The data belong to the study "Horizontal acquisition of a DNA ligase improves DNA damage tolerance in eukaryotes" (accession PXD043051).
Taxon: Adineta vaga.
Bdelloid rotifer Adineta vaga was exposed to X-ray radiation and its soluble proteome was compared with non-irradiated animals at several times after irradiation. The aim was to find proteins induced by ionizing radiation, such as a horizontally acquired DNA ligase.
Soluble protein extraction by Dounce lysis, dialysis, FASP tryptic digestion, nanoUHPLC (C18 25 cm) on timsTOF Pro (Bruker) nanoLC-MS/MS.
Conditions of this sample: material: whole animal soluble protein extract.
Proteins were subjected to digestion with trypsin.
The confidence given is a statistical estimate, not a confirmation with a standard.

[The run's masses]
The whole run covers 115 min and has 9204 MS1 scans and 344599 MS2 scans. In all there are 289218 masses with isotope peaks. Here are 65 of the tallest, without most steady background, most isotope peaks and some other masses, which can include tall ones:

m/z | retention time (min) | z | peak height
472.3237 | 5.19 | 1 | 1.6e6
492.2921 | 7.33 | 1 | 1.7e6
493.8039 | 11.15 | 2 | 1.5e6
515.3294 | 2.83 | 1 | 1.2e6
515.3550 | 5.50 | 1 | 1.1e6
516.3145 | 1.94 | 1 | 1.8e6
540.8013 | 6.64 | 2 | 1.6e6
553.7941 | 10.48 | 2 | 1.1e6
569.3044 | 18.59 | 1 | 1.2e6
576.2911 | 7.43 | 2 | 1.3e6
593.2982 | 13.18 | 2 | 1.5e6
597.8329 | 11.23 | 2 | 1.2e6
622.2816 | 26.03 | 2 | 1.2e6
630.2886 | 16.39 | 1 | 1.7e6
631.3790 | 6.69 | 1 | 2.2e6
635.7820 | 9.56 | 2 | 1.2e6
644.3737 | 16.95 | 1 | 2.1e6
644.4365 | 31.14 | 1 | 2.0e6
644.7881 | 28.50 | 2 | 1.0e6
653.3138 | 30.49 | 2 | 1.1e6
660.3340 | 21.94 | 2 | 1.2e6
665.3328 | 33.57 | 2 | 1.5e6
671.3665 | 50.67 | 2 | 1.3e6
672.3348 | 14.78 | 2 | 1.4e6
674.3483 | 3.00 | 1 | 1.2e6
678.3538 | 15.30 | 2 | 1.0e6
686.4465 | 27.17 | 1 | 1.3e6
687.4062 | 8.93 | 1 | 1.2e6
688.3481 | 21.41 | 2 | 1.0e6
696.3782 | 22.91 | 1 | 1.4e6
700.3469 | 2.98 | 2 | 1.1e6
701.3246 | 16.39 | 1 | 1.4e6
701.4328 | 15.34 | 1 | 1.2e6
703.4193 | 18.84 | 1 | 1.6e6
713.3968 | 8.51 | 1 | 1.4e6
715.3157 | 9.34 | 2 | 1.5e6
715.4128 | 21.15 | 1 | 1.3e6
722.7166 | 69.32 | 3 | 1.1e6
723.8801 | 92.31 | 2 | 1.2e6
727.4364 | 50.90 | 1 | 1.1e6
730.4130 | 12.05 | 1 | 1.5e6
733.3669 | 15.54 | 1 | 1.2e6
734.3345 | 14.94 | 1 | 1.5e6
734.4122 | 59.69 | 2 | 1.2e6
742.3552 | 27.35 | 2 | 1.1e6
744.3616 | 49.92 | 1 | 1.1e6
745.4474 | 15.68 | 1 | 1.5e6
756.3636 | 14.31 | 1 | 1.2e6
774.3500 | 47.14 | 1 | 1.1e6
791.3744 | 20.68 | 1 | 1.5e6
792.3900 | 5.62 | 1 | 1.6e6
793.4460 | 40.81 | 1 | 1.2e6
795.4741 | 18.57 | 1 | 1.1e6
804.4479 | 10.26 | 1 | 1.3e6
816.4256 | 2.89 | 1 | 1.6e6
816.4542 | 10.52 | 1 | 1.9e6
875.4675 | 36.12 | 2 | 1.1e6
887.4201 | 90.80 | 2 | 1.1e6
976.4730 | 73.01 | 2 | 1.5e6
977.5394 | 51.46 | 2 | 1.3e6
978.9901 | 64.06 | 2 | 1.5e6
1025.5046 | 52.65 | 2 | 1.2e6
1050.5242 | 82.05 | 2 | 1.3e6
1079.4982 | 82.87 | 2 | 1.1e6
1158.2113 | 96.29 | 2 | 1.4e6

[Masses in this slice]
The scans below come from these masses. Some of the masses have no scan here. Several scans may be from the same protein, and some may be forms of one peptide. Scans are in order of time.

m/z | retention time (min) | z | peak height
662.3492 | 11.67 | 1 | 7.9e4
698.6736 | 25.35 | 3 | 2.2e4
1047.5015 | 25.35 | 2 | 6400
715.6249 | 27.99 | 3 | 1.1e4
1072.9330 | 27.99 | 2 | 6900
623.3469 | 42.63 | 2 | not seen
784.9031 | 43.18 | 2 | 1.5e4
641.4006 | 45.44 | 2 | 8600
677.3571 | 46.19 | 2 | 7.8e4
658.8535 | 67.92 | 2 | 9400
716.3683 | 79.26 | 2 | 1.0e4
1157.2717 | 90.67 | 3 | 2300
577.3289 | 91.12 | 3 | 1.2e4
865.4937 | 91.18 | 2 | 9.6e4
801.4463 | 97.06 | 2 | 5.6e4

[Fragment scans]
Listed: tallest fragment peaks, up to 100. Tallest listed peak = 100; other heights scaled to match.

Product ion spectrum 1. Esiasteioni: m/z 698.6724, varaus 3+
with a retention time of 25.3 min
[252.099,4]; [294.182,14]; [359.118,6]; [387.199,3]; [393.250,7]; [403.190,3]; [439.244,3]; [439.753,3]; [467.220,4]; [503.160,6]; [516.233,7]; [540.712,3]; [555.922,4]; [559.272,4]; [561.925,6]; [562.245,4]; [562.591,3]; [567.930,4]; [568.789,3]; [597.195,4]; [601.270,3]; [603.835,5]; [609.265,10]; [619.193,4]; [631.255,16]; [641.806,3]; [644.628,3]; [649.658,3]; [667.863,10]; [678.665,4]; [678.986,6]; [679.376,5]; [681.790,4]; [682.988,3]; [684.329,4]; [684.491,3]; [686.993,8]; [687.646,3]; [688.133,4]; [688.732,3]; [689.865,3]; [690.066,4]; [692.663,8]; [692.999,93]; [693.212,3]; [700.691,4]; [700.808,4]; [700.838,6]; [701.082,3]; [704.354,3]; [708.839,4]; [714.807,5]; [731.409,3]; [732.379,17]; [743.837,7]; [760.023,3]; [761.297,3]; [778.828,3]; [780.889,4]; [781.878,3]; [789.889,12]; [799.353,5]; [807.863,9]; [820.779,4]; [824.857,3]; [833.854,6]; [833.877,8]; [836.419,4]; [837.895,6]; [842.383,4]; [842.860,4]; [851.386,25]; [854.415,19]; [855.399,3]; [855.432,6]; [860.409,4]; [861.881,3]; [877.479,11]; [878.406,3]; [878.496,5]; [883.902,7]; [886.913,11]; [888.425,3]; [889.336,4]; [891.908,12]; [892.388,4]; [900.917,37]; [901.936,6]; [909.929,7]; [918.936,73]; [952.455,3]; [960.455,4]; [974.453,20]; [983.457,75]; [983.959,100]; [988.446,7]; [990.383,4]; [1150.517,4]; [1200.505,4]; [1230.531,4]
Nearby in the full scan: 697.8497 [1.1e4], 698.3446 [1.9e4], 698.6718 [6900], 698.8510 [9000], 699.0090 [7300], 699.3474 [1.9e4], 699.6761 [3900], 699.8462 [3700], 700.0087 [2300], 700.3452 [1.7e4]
Potential peptides:
  KEEDEEETARPTAQSVFK, probability 0.90
  KEEEDEETARPTAQSVFK, probability 0.05
Source protein: NADH dehydrogenase [ubiquinone] flavoprotein 1, mitochondrial (JYZ213_LOCUS25871, A0A818K8L1, Adineta steineri)
Fragment assignments, assuming the first:
y2	294.182
y3	393.250
y8^2	439.244
internal EEDE	503.160
b10^2	609.265
b5	631.255
y12^2	667.863
y6	679.376
parent-H2O^3	692.663
parent-NH3^3	692.999
y13^2	732.379
b13^2	743.837
b14-NH3^2	799.353
b14^2	807.863
b15-H2O^2	842.383
b15-NH3^2	842.860
b15^2	851.386
y15^2	854.415
y8	877.479
b7	889.336
b16-H2O^2	891.908
b16^2	900.917
y16-H2O^2	909.929
y16^2	918.936
b17^2	974.453
y17^2	983.457
y17^2+i	983.959
b8	990.383
b10-NH3	1200.505

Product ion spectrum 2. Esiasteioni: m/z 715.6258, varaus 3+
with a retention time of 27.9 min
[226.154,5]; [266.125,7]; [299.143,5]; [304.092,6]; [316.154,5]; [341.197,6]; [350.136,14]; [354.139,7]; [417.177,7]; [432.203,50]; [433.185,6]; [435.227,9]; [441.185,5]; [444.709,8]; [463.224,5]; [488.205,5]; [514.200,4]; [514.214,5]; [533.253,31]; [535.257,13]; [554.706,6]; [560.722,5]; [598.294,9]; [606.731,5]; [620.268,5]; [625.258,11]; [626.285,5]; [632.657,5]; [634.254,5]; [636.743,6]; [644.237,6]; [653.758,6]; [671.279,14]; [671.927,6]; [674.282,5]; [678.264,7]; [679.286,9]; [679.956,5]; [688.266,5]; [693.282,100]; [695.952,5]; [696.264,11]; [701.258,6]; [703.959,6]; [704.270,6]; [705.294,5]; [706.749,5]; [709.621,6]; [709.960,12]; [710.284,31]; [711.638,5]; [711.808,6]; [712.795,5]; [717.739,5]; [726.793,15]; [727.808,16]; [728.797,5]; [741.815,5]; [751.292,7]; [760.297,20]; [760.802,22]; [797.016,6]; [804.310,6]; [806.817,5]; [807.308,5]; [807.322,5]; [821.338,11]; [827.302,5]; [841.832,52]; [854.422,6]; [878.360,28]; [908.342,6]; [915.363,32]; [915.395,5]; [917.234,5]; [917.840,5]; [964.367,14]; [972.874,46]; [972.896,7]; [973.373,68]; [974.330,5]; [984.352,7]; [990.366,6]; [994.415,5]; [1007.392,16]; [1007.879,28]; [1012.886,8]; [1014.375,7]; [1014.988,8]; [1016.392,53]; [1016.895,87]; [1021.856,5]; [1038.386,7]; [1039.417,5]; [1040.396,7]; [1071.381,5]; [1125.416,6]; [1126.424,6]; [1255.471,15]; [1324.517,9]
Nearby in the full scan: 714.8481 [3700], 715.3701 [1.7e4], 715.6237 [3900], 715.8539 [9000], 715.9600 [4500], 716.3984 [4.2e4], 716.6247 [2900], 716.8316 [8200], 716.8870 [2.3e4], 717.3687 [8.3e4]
Potential peptides:
  LSDFYQHESC[Carbamidomethyl]GQC[Carbamidomethyl]TPC[Carbamidomethyl]R, probability 0.99
Source protein: NADH dehydrogenase [ubiquinone] flavoprotein 1, mitochondrial (JYZ213_LOCUS25871, A0A818K8L1, Adineta steineri)
Fragment assignments:
internal QH	266.125
b3	316.154
internal SDF	350.136
internal HES	354.139
y3	432.203
a4	435.227
b4	463.224
y4	533.253
y9-NH3^2	554.706
b10-H2O^2	625.258
b5	626.285
b10^2	634.254
b11-H2O^2	653.758
y5	693.282
y11^2	696.264
parent-H2O^3	709.621
parent-NH3^3	709.960
b12^2	726.793
y12-H2O^2	751.292
y12^2	760.297
y12^2+i	760.802
y6-NH3	804.310
b13^2	806.817
b13^2+i	807.322
y6	821.338
y13^2	841.832
y7	878.360
y14^2	915.363
y15-NH3^2	964.367
y15^2	972.874
y15^2+i	973.373
y16-H2O^2	1007.392
y16-NH3^2	1007.879
y16^2	1016.392
y16^2+i	1016.895
y8	1038.386
y9	1125.416
y9+i	1126.424
b11	1324.517

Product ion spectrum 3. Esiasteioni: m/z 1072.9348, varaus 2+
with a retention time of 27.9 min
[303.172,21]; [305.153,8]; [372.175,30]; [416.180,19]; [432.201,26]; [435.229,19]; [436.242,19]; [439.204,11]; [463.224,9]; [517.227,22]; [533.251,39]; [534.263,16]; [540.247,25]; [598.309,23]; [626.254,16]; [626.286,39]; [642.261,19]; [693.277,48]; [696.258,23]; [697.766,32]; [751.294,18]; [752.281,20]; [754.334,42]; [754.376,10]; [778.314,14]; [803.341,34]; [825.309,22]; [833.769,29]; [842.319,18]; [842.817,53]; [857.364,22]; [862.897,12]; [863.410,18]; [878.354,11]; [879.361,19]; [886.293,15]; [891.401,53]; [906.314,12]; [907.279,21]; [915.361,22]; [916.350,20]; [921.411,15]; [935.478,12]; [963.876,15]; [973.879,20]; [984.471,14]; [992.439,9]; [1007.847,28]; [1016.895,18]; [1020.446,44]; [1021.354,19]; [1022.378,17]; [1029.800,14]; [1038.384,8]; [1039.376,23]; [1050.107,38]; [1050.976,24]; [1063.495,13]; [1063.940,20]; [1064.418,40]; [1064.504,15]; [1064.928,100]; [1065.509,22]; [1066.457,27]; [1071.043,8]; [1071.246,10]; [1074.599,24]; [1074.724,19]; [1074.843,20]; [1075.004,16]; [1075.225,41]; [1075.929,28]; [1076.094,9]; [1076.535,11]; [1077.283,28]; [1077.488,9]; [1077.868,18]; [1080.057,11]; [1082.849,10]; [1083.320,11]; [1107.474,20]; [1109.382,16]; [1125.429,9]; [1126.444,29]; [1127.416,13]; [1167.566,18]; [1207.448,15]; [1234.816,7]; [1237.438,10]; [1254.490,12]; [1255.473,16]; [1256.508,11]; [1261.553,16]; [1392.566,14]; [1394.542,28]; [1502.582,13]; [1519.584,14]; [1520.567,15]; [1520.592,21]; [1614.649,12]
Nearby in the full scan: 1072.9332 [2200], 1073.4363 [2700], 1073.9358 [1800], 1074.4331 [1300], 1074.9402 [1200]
The same neutral mass as scan 2, in a different charge state and at about the same time. Shared peaks include that scan's y3, y4, y5, y7, y8, y9, y11^2 and y14^2.
Potential peptides:
  LSDFYQHESC[Carbamidomethyl]GQC[Carbamidomethyl]TPC[Carbamidomethyl]R, probability 0.99
Source protein: NADH dehydrogenase [ubiquinone] flavoprotein 1, mitochondrial (JYZ213_LOCUS25871, A0A818K8L1, Adineta steineri)
Fragment assignments:
y3	432.201
b4	463.224
y4	533.251
b5	626.286
y5	693.277
y11^2	696.258
y12-H2O^2	751.294
b6	754.334
y6-H2O	803.341
a7	863.410
y7	878.354
b7	891.401
y14^2	915.361
y15-H2O^2	963.876
b8	1020.446
y8-NH3	1021.354
y8	1038.384
parent-H2O^2	1063.940
parent-NH3^2	1064.418
parent-NH3^2+i	1064.928
b9	1107.474
y9	1125.429
y10-NH3	1237.438
y10	1254.490
y12-NH3	1502.582
y12	1519.584
y12+i	1520.592

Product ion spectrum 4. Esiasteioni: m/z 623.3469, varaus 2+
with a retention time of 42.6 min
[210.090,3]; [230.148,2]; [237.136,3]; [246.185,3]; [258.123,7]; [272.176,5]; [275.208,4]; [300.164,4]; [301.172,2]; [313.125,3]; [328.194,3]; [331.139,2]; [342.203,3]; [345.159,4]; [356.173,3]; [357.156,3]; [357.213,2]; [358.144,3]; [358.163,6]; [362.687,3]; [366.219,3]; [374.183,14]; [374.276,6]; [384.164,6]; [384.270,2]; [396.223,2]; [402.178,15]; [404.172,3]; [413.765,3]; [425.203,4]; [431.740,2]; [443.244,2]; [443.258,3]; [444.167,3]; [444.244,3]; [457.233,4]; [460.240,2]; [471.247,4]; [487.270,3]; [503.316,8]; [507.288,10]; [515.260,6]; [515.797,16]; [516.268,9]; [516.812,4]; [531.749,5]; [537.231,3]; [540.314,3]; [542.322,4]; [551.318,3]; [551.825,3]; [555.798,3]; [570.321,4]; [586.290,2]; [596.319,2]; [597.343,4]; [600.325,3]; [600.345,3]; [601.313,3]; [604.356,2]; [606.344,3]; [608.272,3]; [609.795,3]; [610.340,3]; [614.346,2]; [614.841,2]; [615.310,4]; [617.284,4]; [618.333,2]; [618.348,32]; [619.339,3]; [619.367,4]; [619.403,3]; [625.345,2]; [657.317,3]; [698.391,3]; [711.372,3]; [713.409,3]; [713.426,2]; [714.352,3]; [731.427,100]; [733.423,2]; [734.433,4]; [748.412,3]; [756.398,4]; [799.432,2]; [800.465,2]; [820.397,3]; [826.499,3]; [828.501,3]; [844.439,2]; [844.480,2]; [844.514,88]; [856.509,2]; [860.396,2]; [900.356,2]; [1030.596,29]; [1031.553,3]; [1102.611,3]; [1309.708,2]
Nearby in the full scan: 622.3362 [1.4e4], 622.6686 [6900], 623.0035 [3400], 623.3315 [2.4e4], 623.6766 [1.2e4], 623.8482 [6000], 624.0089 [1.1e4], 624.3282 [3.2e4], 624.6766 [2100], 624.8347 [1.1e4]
Potential peptides:
  GSAWIIDEVKK, probability 0.99
Source protein: NADH dehydrogenase [ubiquinone] flavoprotein 1, mitochondrial (JYZ213_LOCUS25871, A0A818K8L1, Adineta steineri)
Fragment assignments:
internal AW	258.123
y2	275.208
internal IID	342.203
y6-H2O^2	357.213
internal IDE	358.163
y6^2	366.219
a4	374.183
y3	374.276
b4-H2O	384.164
b4	402.178
internal IIDE	471.247
a5	487.270
y4	503.316
y8-NH3^2	507.288
b5	515.260
y8^2	515.797
y9-H2O^2	542.322
y9^2	551.318
y9^2+i	551.825
y5-H2O	600.345
y5-NH3	601.313
b6-H2O	610.340
parent-H2O^2	614.346
parent-NH3^2	614.841
y5	618.348
y6-H2O	713.426
y6	731.427
y7-H2O	826.499
y7	844.514
y8	1030.596

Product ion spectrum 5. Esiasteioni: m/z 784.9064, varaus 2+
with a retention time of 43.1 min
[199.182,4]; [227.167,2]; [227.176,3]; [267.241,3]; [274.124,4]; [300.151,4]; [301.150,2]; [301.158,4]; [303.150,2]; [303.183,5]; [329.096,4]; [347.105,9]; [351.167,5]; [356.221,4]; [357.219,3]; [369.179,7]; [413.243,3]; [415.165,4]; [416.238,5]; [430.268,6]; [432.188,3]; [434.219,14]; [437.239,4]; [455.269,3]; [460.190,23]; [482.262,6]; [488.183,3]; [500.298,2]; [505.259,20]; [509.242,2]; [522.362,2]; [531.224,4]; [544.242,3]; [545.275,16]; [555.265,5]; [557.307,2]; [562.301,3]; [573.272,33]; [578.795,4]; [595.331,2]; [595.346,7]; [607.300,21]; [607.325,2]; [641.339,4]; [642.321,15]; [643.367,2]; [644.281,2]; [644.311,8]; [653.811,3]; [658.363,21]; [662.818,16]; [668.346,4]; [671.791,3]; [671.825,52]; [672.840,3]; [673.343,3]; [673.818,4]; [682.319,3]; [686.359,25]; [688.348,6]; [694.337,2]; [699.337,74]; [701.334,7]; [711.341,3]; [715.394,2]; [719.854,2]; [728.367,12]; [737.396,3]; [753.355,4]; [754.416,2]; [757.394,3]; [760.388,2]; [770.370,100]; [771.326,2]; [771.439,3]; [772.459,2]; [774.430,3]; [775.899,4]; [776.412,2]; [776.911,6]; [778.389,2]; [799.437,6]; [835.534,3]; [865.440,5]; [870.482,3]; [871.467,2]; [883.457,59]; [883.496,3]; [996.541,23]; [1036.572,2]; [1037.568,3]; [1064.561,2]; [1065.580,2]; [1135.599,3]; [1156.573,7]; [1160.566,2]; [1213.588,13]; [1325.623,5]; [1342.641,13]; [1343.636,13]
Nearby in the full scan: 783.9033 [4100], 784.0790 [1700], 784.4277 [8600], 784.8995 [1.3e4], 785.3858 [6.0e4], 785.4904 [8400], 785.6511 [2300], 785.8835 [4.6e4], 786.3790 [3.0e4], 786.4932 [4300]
Potential peptides:
  LIEGC[Carbamidomethyl]LIAGHAMGAR, probability 0.99
Source protein: NADH dehydrogenase [ubiquinone] flavoprotein 1, mitochondrial (JYZ213_LOCUS25871, A0A818K8L1, Adineta steineri)
Fragment assignments:
a2	199.182
b2	227.176
internal C[Carbamidomethyl]L	274.124
y3	303.183
internal EGC[Carbamidomethyl]-H2O	329.096
internal EGC[Carbamidomethyl]	347.105
b3	356.221
b4	413.243
y4	434.219
internal IEGC[Carbamidomethyl]	460.190
y5	505.259
a5	545.275
b5-H2O	555.265
b5	573.272
y11^2	578.795
y12^2	607.300
y6	642.321
a6	658.363
y13-H2O^2	662.818
b6-H2O	668.346
y13^2	671.825
y7-NH3	682.319
b6	686.359
y7	699.337
y14-NH3^2	719.854
y14^2	728.367
y8-NH3	753.355
y8	770.370
parent-H2O^2	775.899
b7	799.437
b8	870.482
y9	883.457
y10	996.541
a10	1036.572
b10	1064.561
b11	1135.599
y11	1156.573
y12	1213.588
y13-NH3	1325.623
y13	1342.641
y13+i	1343.636

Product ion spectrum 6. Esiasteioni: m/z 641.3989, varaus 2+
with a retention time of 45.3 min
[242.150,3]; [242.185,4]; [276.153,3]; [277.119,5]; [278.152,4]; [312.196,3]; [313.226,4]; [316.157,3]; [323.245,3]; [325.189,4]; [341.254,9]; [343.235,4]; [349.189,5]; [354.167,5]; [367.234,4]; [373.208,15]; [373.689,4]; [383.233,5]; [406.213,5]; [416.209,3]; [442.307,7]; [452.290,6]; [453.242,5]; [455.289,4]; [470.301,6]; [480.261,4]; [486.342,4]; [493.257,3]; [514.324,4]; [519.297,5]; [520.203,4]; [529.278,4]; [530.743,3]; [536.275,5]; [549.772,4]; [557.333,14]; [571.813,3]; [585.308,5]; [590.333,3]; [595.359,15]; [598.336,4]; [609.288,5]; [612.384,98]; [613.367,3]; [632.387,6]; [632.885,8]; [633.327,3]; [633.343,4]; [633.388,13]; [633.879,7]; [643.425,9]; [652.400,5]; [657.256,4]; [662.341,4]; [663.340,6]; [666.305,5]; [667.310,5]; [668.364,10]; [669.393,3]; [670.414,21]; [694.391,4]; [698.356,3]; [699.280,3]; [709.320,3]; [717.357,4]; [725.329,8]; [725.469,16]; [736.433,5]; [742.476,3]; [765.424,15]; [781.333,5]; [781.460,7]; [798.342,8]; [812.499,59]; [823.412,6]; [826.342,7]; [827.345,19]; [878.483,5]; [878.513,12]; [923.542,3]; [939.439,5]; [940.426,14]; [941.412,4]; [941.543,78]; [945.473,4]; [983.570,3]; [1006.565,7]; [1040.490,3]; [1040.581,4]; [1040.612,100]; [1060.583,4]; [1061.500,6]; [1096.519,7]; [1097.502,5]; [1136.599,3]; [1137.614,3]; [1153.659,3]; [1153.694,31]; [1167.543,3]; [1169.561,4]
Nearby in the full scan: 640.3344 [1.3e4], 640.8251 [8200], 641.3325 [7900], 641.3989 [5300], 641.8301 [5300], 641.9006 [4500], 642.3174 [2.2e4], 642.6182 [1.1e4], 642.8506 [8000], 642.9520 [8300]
Potential peptides:
  KLVESIPQVLR, probability 0.99
Source protein: NADH dehydrogenase [ubiquinone] flavoprotein 1, mitochondrial (JYZ213_LOCUS25871, A0A818K8L1, Adineta steineri)
Fragment assignments:
b2	242.185
b3-H2O	323.245
internal PQV	325.189
b3	341.254
b4-H2O	452.290
b4	470.301
b5	557.333
y5-NH3	595.359
y5	612.384
parent-H2O^2	632.387
parent-NH3^2	632.885
b6-H2O	652.400
b6	670.414
y6	725.469
y7	812.499
y8-H2O	923.542
y8	941.543
y9	1040.612
y10	1153.694

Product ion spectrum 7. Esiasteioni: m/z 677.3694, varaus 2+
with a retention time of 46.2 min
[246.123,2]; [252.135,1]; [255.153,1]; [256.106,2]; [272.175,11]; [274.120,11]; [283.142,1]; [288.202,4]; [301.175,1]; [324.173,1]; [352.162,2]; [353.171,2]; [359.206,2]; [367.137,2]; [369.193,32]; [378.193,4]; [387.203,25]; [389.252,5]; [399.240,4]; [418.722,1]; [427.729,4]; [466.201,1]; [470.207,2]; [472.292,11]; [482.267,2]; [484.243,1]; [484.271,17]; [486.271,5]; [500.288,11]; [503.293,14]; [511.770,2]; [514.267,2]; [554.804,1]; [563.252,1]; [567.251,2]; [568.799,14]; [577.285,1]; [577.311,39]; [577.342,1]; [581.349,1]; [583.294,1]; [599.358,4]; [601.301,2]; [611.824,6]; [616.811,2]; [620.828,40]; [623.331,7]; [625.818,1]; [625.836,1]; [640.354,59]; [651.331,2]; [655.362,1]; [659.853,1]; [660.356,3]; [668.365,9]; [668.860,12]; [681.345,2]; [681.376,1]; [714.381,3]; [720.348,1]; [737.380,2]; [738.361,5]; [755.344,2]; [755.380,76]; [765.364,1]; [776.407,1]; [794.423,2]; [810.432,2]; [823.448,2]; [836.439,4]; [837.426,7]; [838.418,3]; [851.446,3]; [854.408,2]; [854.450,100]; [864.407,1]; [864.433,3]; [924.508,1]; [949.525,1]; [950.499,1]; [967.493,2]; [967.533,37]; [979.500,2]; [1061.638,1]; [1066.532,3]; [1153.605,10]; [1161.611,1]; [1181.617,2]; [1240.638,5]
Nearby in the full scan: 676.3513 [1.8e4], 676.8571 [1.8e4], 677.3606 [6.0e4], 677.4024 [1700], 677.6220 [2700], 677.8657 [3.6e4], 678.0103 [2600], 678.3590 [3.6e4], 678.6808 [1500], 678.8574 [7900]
Potential peptides: not identified

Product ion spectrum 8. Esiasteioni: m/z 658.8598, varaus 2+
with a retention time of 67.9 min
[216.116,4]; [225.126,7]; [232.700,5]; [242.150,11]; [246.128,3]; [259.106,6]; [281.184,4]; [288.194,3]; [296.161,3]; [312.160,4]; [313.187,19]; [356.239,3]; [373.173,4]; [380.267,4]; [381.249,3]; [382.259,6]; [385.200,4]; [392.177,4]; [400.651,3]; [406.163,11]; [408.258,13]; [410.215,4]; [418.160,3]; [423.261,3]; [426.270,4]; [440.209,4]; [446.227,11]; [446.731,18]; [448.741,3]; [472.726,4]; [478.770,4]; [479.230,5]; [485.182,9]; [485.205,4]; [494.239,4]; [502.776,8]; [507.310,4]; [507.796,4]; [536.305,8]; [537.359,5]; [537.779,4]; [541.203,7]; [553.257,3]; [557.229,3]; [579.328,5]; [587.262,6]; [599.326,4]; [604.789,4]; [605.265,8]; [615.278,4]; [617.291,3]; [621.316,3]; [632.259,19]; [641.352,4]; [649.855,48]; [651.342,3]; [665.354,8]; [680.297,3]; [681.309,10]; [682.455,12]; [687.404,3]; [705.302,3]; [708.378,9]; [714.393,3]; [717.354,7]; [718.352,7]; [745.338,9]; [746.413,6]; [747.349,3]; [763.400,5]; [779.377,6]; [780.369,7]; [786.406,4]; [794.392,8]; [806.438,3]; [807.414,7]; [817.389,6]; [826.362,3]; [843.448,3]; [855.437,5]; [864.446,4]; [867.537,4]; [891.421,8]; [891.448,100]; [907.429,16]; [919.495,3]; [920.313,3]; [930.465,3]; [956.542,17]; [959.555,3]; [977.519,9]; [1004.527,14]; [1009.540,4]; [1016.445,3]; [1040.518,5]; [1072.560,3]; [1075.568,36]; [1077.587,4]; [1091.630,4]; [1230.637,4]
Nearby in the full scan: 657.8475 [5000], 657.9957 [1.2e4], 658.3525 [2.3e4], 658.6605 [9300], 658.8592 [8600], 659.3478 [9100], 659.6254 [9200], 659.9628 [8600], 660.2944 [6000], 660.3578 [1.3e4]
Potential peptides: not identified

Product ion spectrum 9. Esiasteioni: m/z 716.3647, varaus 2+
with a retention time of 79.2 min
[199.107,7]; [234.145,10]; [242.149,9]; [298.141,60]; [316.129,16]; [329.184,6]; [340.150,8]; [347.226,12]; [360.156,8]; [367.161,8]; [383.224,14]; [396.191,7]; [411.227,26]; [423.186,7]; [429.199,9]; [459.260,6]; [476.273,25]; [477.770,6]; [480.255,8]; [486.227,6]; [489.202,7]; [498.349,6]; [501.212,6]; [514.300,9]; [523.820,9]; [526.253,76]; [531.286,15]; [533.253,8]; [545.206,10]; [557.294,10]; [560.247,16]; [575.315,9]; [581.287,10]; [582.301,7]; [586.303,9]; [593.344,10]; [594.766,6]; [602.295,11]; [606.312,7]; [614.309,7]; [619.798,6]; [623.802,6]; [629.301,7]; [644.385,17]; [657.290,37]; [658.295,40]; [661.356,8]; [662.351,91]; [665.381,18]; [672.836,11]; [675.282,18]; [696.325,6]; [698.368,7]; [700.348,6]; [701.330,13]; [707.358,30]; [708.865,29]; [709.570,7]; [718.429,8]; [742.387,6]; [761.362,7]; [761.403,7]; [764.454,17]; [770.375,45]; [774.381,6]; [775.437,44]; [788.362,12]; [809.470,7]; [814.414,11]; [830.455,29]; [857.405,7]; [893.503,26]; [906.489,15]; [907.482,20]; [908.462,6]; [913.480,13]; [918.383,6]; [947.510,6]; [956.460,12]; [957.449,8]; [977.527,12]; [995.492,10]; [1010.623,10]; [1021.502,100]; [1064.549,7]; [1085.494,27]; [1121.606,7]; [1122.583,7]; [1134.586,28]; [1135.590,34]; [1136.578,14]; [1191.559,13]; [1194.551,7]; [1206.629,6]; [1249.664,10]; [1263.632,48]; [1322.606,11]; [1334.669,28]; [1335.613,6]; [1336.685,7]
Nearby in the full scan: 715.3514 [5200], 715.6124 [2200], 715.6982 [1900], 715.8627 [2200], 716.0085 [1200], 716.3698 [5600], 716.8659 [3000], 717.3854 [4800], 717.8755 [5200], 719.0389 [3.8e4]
Potential peptides:
  PAEIDMIWELSK, probability 0.99
Source protein: NADH dehydrogenase [ubiquinone] flavoprotein 1, mitochondrial (JYZ213_LOCUS25871, A0A818K8L1, Adineta steineri)
Fragment assignments:
y2	234.145
b3	298.141
internal WE	316.129
y3	347.226
b4	411.227
internal AEID	429.199
y4	476.273
internal EIDM	489.202
b5	526.253
y10-NH3^2	623.802
a6	629.301
b6	657.290
y5	662.351
parent-H2O^2	707.358
a7	742.387
b7	770.375
y6	775.437
y7	906.489
b8	956.460
y8	1021.502
b9	1085.494
y9	1134.586
y9+i	1135.590
y10	1263.632
y11	1334.669

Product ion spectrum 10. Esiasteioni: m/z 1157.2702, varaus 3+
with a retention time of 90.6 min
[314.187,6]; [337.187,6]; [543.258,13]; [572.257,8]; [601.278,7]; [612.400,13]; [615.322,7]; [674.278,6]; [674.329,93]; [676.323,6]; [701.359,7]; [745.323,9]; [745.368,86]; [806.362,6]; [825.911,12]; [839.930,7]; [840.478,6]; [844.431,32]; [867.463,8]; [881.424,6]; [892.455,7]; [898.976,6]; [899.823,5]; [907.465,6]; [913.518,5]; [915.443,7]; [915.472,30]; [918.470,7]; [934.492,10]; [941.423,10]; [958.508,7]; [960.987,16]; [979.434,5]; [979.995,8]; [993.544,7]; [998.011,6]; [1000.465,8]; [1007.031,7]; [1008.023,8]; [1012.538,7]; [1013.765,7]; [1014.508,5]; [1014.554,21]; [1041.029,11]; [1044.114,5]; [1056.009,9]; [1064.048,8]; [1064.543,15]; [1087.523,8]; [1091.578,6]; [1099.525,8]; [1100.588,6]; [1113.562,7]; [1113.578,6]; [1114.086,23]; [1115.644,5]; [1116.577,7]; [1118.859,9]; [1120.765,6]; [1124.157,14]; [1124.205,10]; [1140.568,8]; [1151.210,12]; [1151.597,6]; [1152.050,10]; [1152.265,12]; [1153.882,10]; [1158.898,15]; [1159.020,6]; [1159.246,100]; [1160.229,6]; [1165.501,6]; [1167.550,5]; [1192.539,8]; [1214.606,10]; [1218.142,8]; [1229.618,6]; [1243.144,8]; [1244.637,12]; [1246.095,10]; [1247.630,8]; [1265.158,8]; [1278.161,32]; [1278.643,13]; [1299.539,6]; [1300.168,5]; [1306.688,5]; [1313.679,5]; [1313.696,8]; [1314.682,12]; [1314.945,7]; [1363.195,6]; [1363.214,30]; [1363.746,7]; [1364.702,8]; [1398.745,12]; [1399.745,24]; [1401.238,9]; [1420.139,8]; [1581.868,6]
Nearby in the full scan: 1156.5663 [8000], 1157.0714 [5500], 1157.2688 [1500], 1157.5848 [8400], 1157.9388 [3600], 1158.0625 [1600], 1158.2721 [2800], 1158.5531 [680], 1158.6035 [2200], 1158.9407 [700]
Potential peptides:
  LKPPFPADIGLFGC[Carbamidomethyl]PTTVTNVETVAVAPEIC[Carbamidomethyl]R, probability 0.90
Source protein: NADH dehydrogenase [ubiquinone] flavoprotein 1, mitochondrial (JYZ213_LOCUS25871, A0A818K8L1, Adineta steineri)
Fragment assignments:
y5	674.329
y6	745.368
y7	844.431
y8	915.472
b19-H2O^2	998.011
b19^2	1007.031
y9	1014.554
b20^2	1064.048
b20^2+i	1064.543
y20^2	1087.523
b21^2	1113.578
parent-NH3^3	1151.597
y21-H2O^2	1152.050
y11	1244.637
y23^2	1246.095
b24^2	1278.161
b25^2	1313.679
b26^2	1363.214
b27^2	1398.745

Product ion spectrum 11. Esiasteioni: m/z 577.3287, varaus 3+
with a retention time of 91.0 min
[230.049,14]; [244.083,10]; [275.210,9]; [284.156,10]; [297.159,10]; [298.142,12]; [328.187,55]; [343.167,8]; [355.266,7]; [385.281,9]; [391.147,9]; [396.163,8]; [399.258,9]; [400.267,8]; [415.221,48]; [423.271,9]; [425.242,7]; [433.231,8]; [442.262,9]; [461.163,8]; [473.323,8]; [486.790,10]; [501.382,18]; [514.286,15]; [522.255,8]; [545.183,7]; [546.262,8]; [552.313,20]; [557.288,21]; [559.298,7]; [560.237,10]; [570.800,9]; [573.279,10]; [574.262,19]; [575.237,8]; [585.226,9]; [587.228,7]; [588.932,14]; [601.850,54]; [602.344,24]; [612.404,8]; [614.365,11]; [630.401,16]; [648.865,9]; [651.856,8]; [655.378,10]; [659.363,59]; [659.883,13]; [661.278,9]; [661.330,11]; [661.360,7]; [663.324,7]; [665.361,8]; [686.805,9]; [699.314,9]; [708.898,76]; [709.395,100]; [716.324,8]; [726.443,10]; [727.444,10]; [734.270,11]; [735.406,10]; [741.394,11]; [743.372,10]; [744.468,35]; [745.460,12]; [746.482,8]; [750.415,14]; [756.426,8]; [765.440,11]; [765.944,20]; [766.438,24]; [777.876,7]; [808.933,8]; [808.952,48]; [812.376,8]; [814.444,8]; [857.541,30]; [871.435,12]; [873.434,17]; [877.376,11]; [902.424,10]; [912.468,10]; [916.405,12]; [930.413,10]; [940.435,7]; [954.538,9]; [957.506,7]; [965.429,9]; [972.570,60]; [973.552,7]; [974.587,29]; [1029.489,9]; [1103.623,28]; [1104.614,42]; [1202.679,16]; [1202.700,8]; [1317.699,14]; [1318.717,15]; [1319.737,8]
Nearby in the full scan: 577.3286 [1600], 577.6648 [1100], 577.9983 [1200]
Potential peptides:
  LSLVDVMDLNELLKK, probability 0.99
Source protein: NADH dehydrogenase [ubiquinone] flavoprotein 1, mitochondrial (JYZ213_LOCUS25871, A0A818K8L1, Adineta steineri)
Fragment assignments:
y2	275.210
internal LVD	328.187
internal SLVD	415.221
y8^2	486.790
y4	501.382
y9^2	552.313
y10^2	601.850
y5-H2O	612.404
y11^2	659.363
y12^2	708.898
y12^2+i	709.395
y6-H2O	726.443
y6-NH3	727.444
y6	744.468
y13-H2O^2	756.426
y13^2	765.440
y14^2	808.952
y7	857.541
b8	873.434
y8	972.570
y9	1103.623
y10	1202.679
y11	1317.699

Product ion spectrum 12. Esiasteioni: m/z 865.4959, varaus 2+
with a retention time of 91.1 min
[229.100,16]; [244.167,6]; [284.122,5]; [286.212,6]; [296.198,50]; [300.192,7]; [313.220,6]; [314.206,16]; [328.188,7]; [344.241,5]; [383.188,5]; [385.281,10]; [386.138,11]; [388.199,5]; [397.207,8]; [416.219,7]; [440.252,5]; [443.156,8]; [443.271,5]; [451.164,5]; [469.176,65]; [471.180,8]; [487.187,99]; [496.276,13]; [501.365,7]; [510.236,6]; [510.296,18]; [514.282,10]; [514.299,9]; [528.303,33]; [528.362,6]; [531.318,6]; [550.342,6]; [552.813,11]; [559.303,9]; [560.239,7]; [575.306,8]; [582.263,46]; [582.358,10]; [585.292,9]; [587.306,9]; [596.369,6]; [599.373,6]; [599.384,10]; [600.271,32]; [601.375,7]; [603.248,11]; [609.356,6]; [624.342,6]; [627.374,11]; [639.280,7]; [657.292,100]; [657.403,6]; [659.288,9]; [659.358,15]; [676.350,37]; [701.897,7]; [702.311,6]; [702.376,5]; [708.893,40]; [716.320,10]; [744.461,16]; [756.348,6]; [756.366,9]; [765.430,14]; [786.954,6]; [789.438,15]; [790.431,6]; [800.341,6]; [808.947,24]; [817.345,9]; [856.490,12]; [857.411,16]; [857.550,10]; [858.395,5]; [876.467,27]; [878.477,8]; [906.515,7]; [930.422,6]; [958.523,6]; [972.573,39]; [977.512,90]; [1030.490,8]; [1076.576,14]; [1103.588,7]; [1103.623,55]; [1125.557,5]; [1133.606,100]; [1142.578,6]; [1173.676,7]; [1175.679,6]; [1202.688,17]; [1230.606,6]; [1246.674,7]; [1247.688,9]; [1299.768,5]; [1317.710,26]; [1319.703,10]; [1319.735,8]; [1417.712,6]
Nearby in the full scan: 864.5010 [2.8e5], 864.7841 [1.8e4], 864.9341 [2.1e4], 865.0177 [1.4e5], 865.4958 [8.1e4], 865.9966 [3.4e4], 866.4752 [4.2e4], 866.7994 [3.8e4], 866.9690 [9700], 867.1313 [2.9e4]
Same neutral mass as scan 11, at another charge and at about the same time. The peaks in common include scan 11's y8, y9, y10, y11, y11^2, y12^2, y13^2 and y14^2.
Potential peptides:
  LSLVDVMDLNELLKK, probability 0.99
Source protein: NADH dehydrogenase [ubiquinone] flavoprotein 1, mitochondrial (JYZ213_LOCUS25871, A0A818K8L1, Adineta steineri)
Fragment assignments:
a3	286.212
b3-H2O	296.198
internal SLV	300.192
b3	314.206
internal LVD	328.188
b5-H2O	510.296
b5	528.303
a6	599.373
b6-H2O	609.356
b6	627.374
y11^2	659.358
y12^2	708.893
y6	744.461
y13^2	765.430
y14^2	808.947
parent-H2O^2	856.490
y7	857.550
y8	972.573
y9	1103.623
y10	1202.688
y11	1317.710

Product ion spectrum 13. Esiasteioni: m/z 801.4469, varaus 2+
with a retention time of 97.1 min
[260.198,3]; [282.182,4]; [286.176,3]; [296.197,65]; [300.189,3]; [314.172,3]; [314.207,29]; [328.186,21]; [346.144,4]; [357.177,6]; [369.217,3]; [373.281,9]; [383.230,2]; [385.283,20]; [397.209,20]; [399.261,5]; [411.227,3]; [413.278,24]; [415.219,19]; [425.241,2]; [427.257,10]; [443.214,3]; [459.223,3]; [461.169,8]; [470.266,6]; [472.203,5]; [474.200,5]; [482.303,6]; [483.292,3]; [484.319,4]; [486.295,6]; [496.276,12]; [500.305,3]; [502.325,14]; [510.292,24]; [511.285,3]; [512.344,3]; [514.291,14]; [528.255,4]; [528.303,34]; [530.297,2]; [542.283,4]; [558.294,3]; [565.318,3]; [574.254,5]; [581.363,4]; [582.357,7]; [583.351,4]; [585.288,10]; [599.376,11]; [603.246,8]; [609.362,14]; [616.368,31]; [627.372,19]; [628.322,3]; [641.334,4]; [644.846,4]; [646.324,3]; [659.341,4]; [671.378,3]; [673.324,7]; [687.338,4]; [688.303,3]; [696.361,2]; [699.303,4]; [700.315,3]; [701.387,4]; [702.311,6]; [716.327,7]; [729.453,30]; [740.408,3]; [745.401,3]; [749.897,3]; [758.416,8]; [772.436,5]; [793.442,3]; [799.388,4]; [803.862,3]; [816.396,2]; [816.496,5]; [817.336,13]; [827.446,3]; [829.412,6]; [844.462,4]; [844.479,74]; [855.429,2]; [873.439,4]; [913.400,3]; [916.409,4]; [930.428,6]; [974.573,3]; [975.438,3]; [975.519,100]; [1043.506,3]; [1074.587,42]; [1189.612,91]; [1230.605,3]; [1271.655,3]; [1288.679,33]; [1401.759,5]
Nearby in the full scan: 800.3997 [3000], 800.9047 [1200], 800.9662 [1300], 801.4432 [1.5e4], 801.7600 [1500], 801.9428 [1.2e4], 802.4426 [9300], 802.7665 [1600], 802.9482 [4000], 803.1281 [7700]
Compared with scan 11, this peptide measures about 128.09 Da lighter. Shared peaks include scan 11's b8. Moved by the same mass: scan 11's y6 to 616.368 (y5 here), y7 to 729.453 (y6 here), y8 to 844.479 (y7 here), y9 to 975.519 (y8 here), y10 to 1074.587 (y9 here).
Potential peptides:
  LSLVDVMDLNELLK, probability 0.99
Source protein: NADH dehydrogenase [ubiquinone] flavoprotein 1, mitochondrial (JYZ213_LOCUS25871, A0A818K8L1, Adineta steineri)
Fragment assignments:
y2	260.198
b3-H2O	296.197
internal VDV	314.172
b3	314.207
internal LVD	328.186
internal DVM	346.144
internal LNE	357.177
y3	373.281
a4	385.283
b4	413.278
internal SLVD	415.219
internal LVDV	427.257
internal DVMD	461.169
internal DLNE	472.203
internal MDLN	474.200
y4-H2O	484.319
a5	500.305
y4	502.325
b5-H2O	510.292
b5	528.303
a6	599.376
b6-H2O	609.362
y5	616.368
b6	627.372
y11^2	644.846
y12^2	701.387
y6	729.453
b7-H2O	740.408
b7	758.416
y7-NH3	827.446
y7	844.479
b8-H2O	855.429
b8	873.439
y8	975.519
y9	1074.587
y10	1189.612
y11-NH3	1271.655
y11	1288.679
y12	1401.759

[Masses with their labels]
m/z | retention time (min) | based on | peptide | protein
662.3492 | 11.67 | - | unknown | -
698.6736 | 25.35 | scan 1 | KEEDEEETARPTAQSVFK | NADH dehydrogenase [ubiquinone] flavoprotein 1, mitochondrial (A0A818K8L1)
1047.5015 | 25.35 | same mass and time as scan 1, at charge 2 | KEEDEEETARPTAQSVFK | NADH dehydrogenase [ubiquinone] flavoprotein 1, mitochondrial (A0A818K8L1)
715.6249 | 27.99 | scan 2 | LSDFYQHESC[Carbamidomethyl]GQC[Carbamidomethyl]TPC[Carbamidomethyl]R | NADH dehydrogenase [ubiquinone] flavoprotein 1, mitochondrial (A0A818K8L1)
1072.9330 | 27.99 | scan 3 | LSDFYQHESC[Carbamidomethyl]GQC[Carbamidomethyl]TPC[Carbamidomethyl]R | NADH dehydrogenase [ubiquinone] flavoprotein 1, mitochondrial (A0A818K8L1)
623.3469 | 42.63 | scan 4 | GSAWIIDEVKK | NADH dehydrogenase [ubiquinone] flavoprotein 1, mitochondrial (A0A818K8L1)
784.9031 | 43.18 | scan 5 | LIEGC[Carbamidomethyl]LIAGHAMGAR | NADH dehydrogenase [ubiquinone] flavoprotein 1, mitochondrial (A0A818K8L1)
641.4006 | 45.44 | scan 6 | KLVESIPQVLR | NADH dehydrogenase [ubiquinone] flavoprotein 1, mitochondrial (A0A818K8L1)
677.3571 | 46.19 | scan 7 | unknown | -
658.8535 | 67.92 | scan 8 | unknown | -
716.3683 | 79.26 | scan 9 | PAEIDMIWELSK | NADH dehydrogenase [ubiquinone] flavoprotein 1, mitochondrial (A0A818K8L1)
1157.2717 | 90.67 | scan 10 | LKPPFPADIGLFGC[Carbamidomethyl]PTTVTNVETVAVAPEIC[Carbamidomethyl]R | NADH dehydrogenase [ubiquinone] flavoprotein 1, mitochondrial (A0A818K8L1)
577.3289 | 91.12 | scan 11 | LSLVDVMDLNELLKK | NADH dehydrogenase [ubiquinone] flavoprotein 1, mitochondrial (A0A818K8L1)
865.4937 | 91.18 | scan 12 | LSLVDVMDLNELLKK | NADH dehydrogenase [ubiquinone] flavoprotein 1, mitochondrial (A0A818K8L1)
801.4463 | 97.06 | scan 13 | LSLVDVMDLNELLK | NADH dehydrogenase [ubiquinone] flavoprotein 1, mitochondrial (A0A818K8L1)

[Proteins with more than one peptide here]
- Scans 1, 2, 3, 4, 5, 6, 9, 10, 11, 12 and 13: 9 peptides of NADH dehydrogenase [ubiquinone] flavoprotein 1, mitochondrial (JYZ213_LOCUS25871, A0A818K8L1, Adineta steineri). These scans cover residues 108-122, 148-165, 197-207, 307-317, 373-387, 460-491, 605-621 and 641-652 of its 704 residues.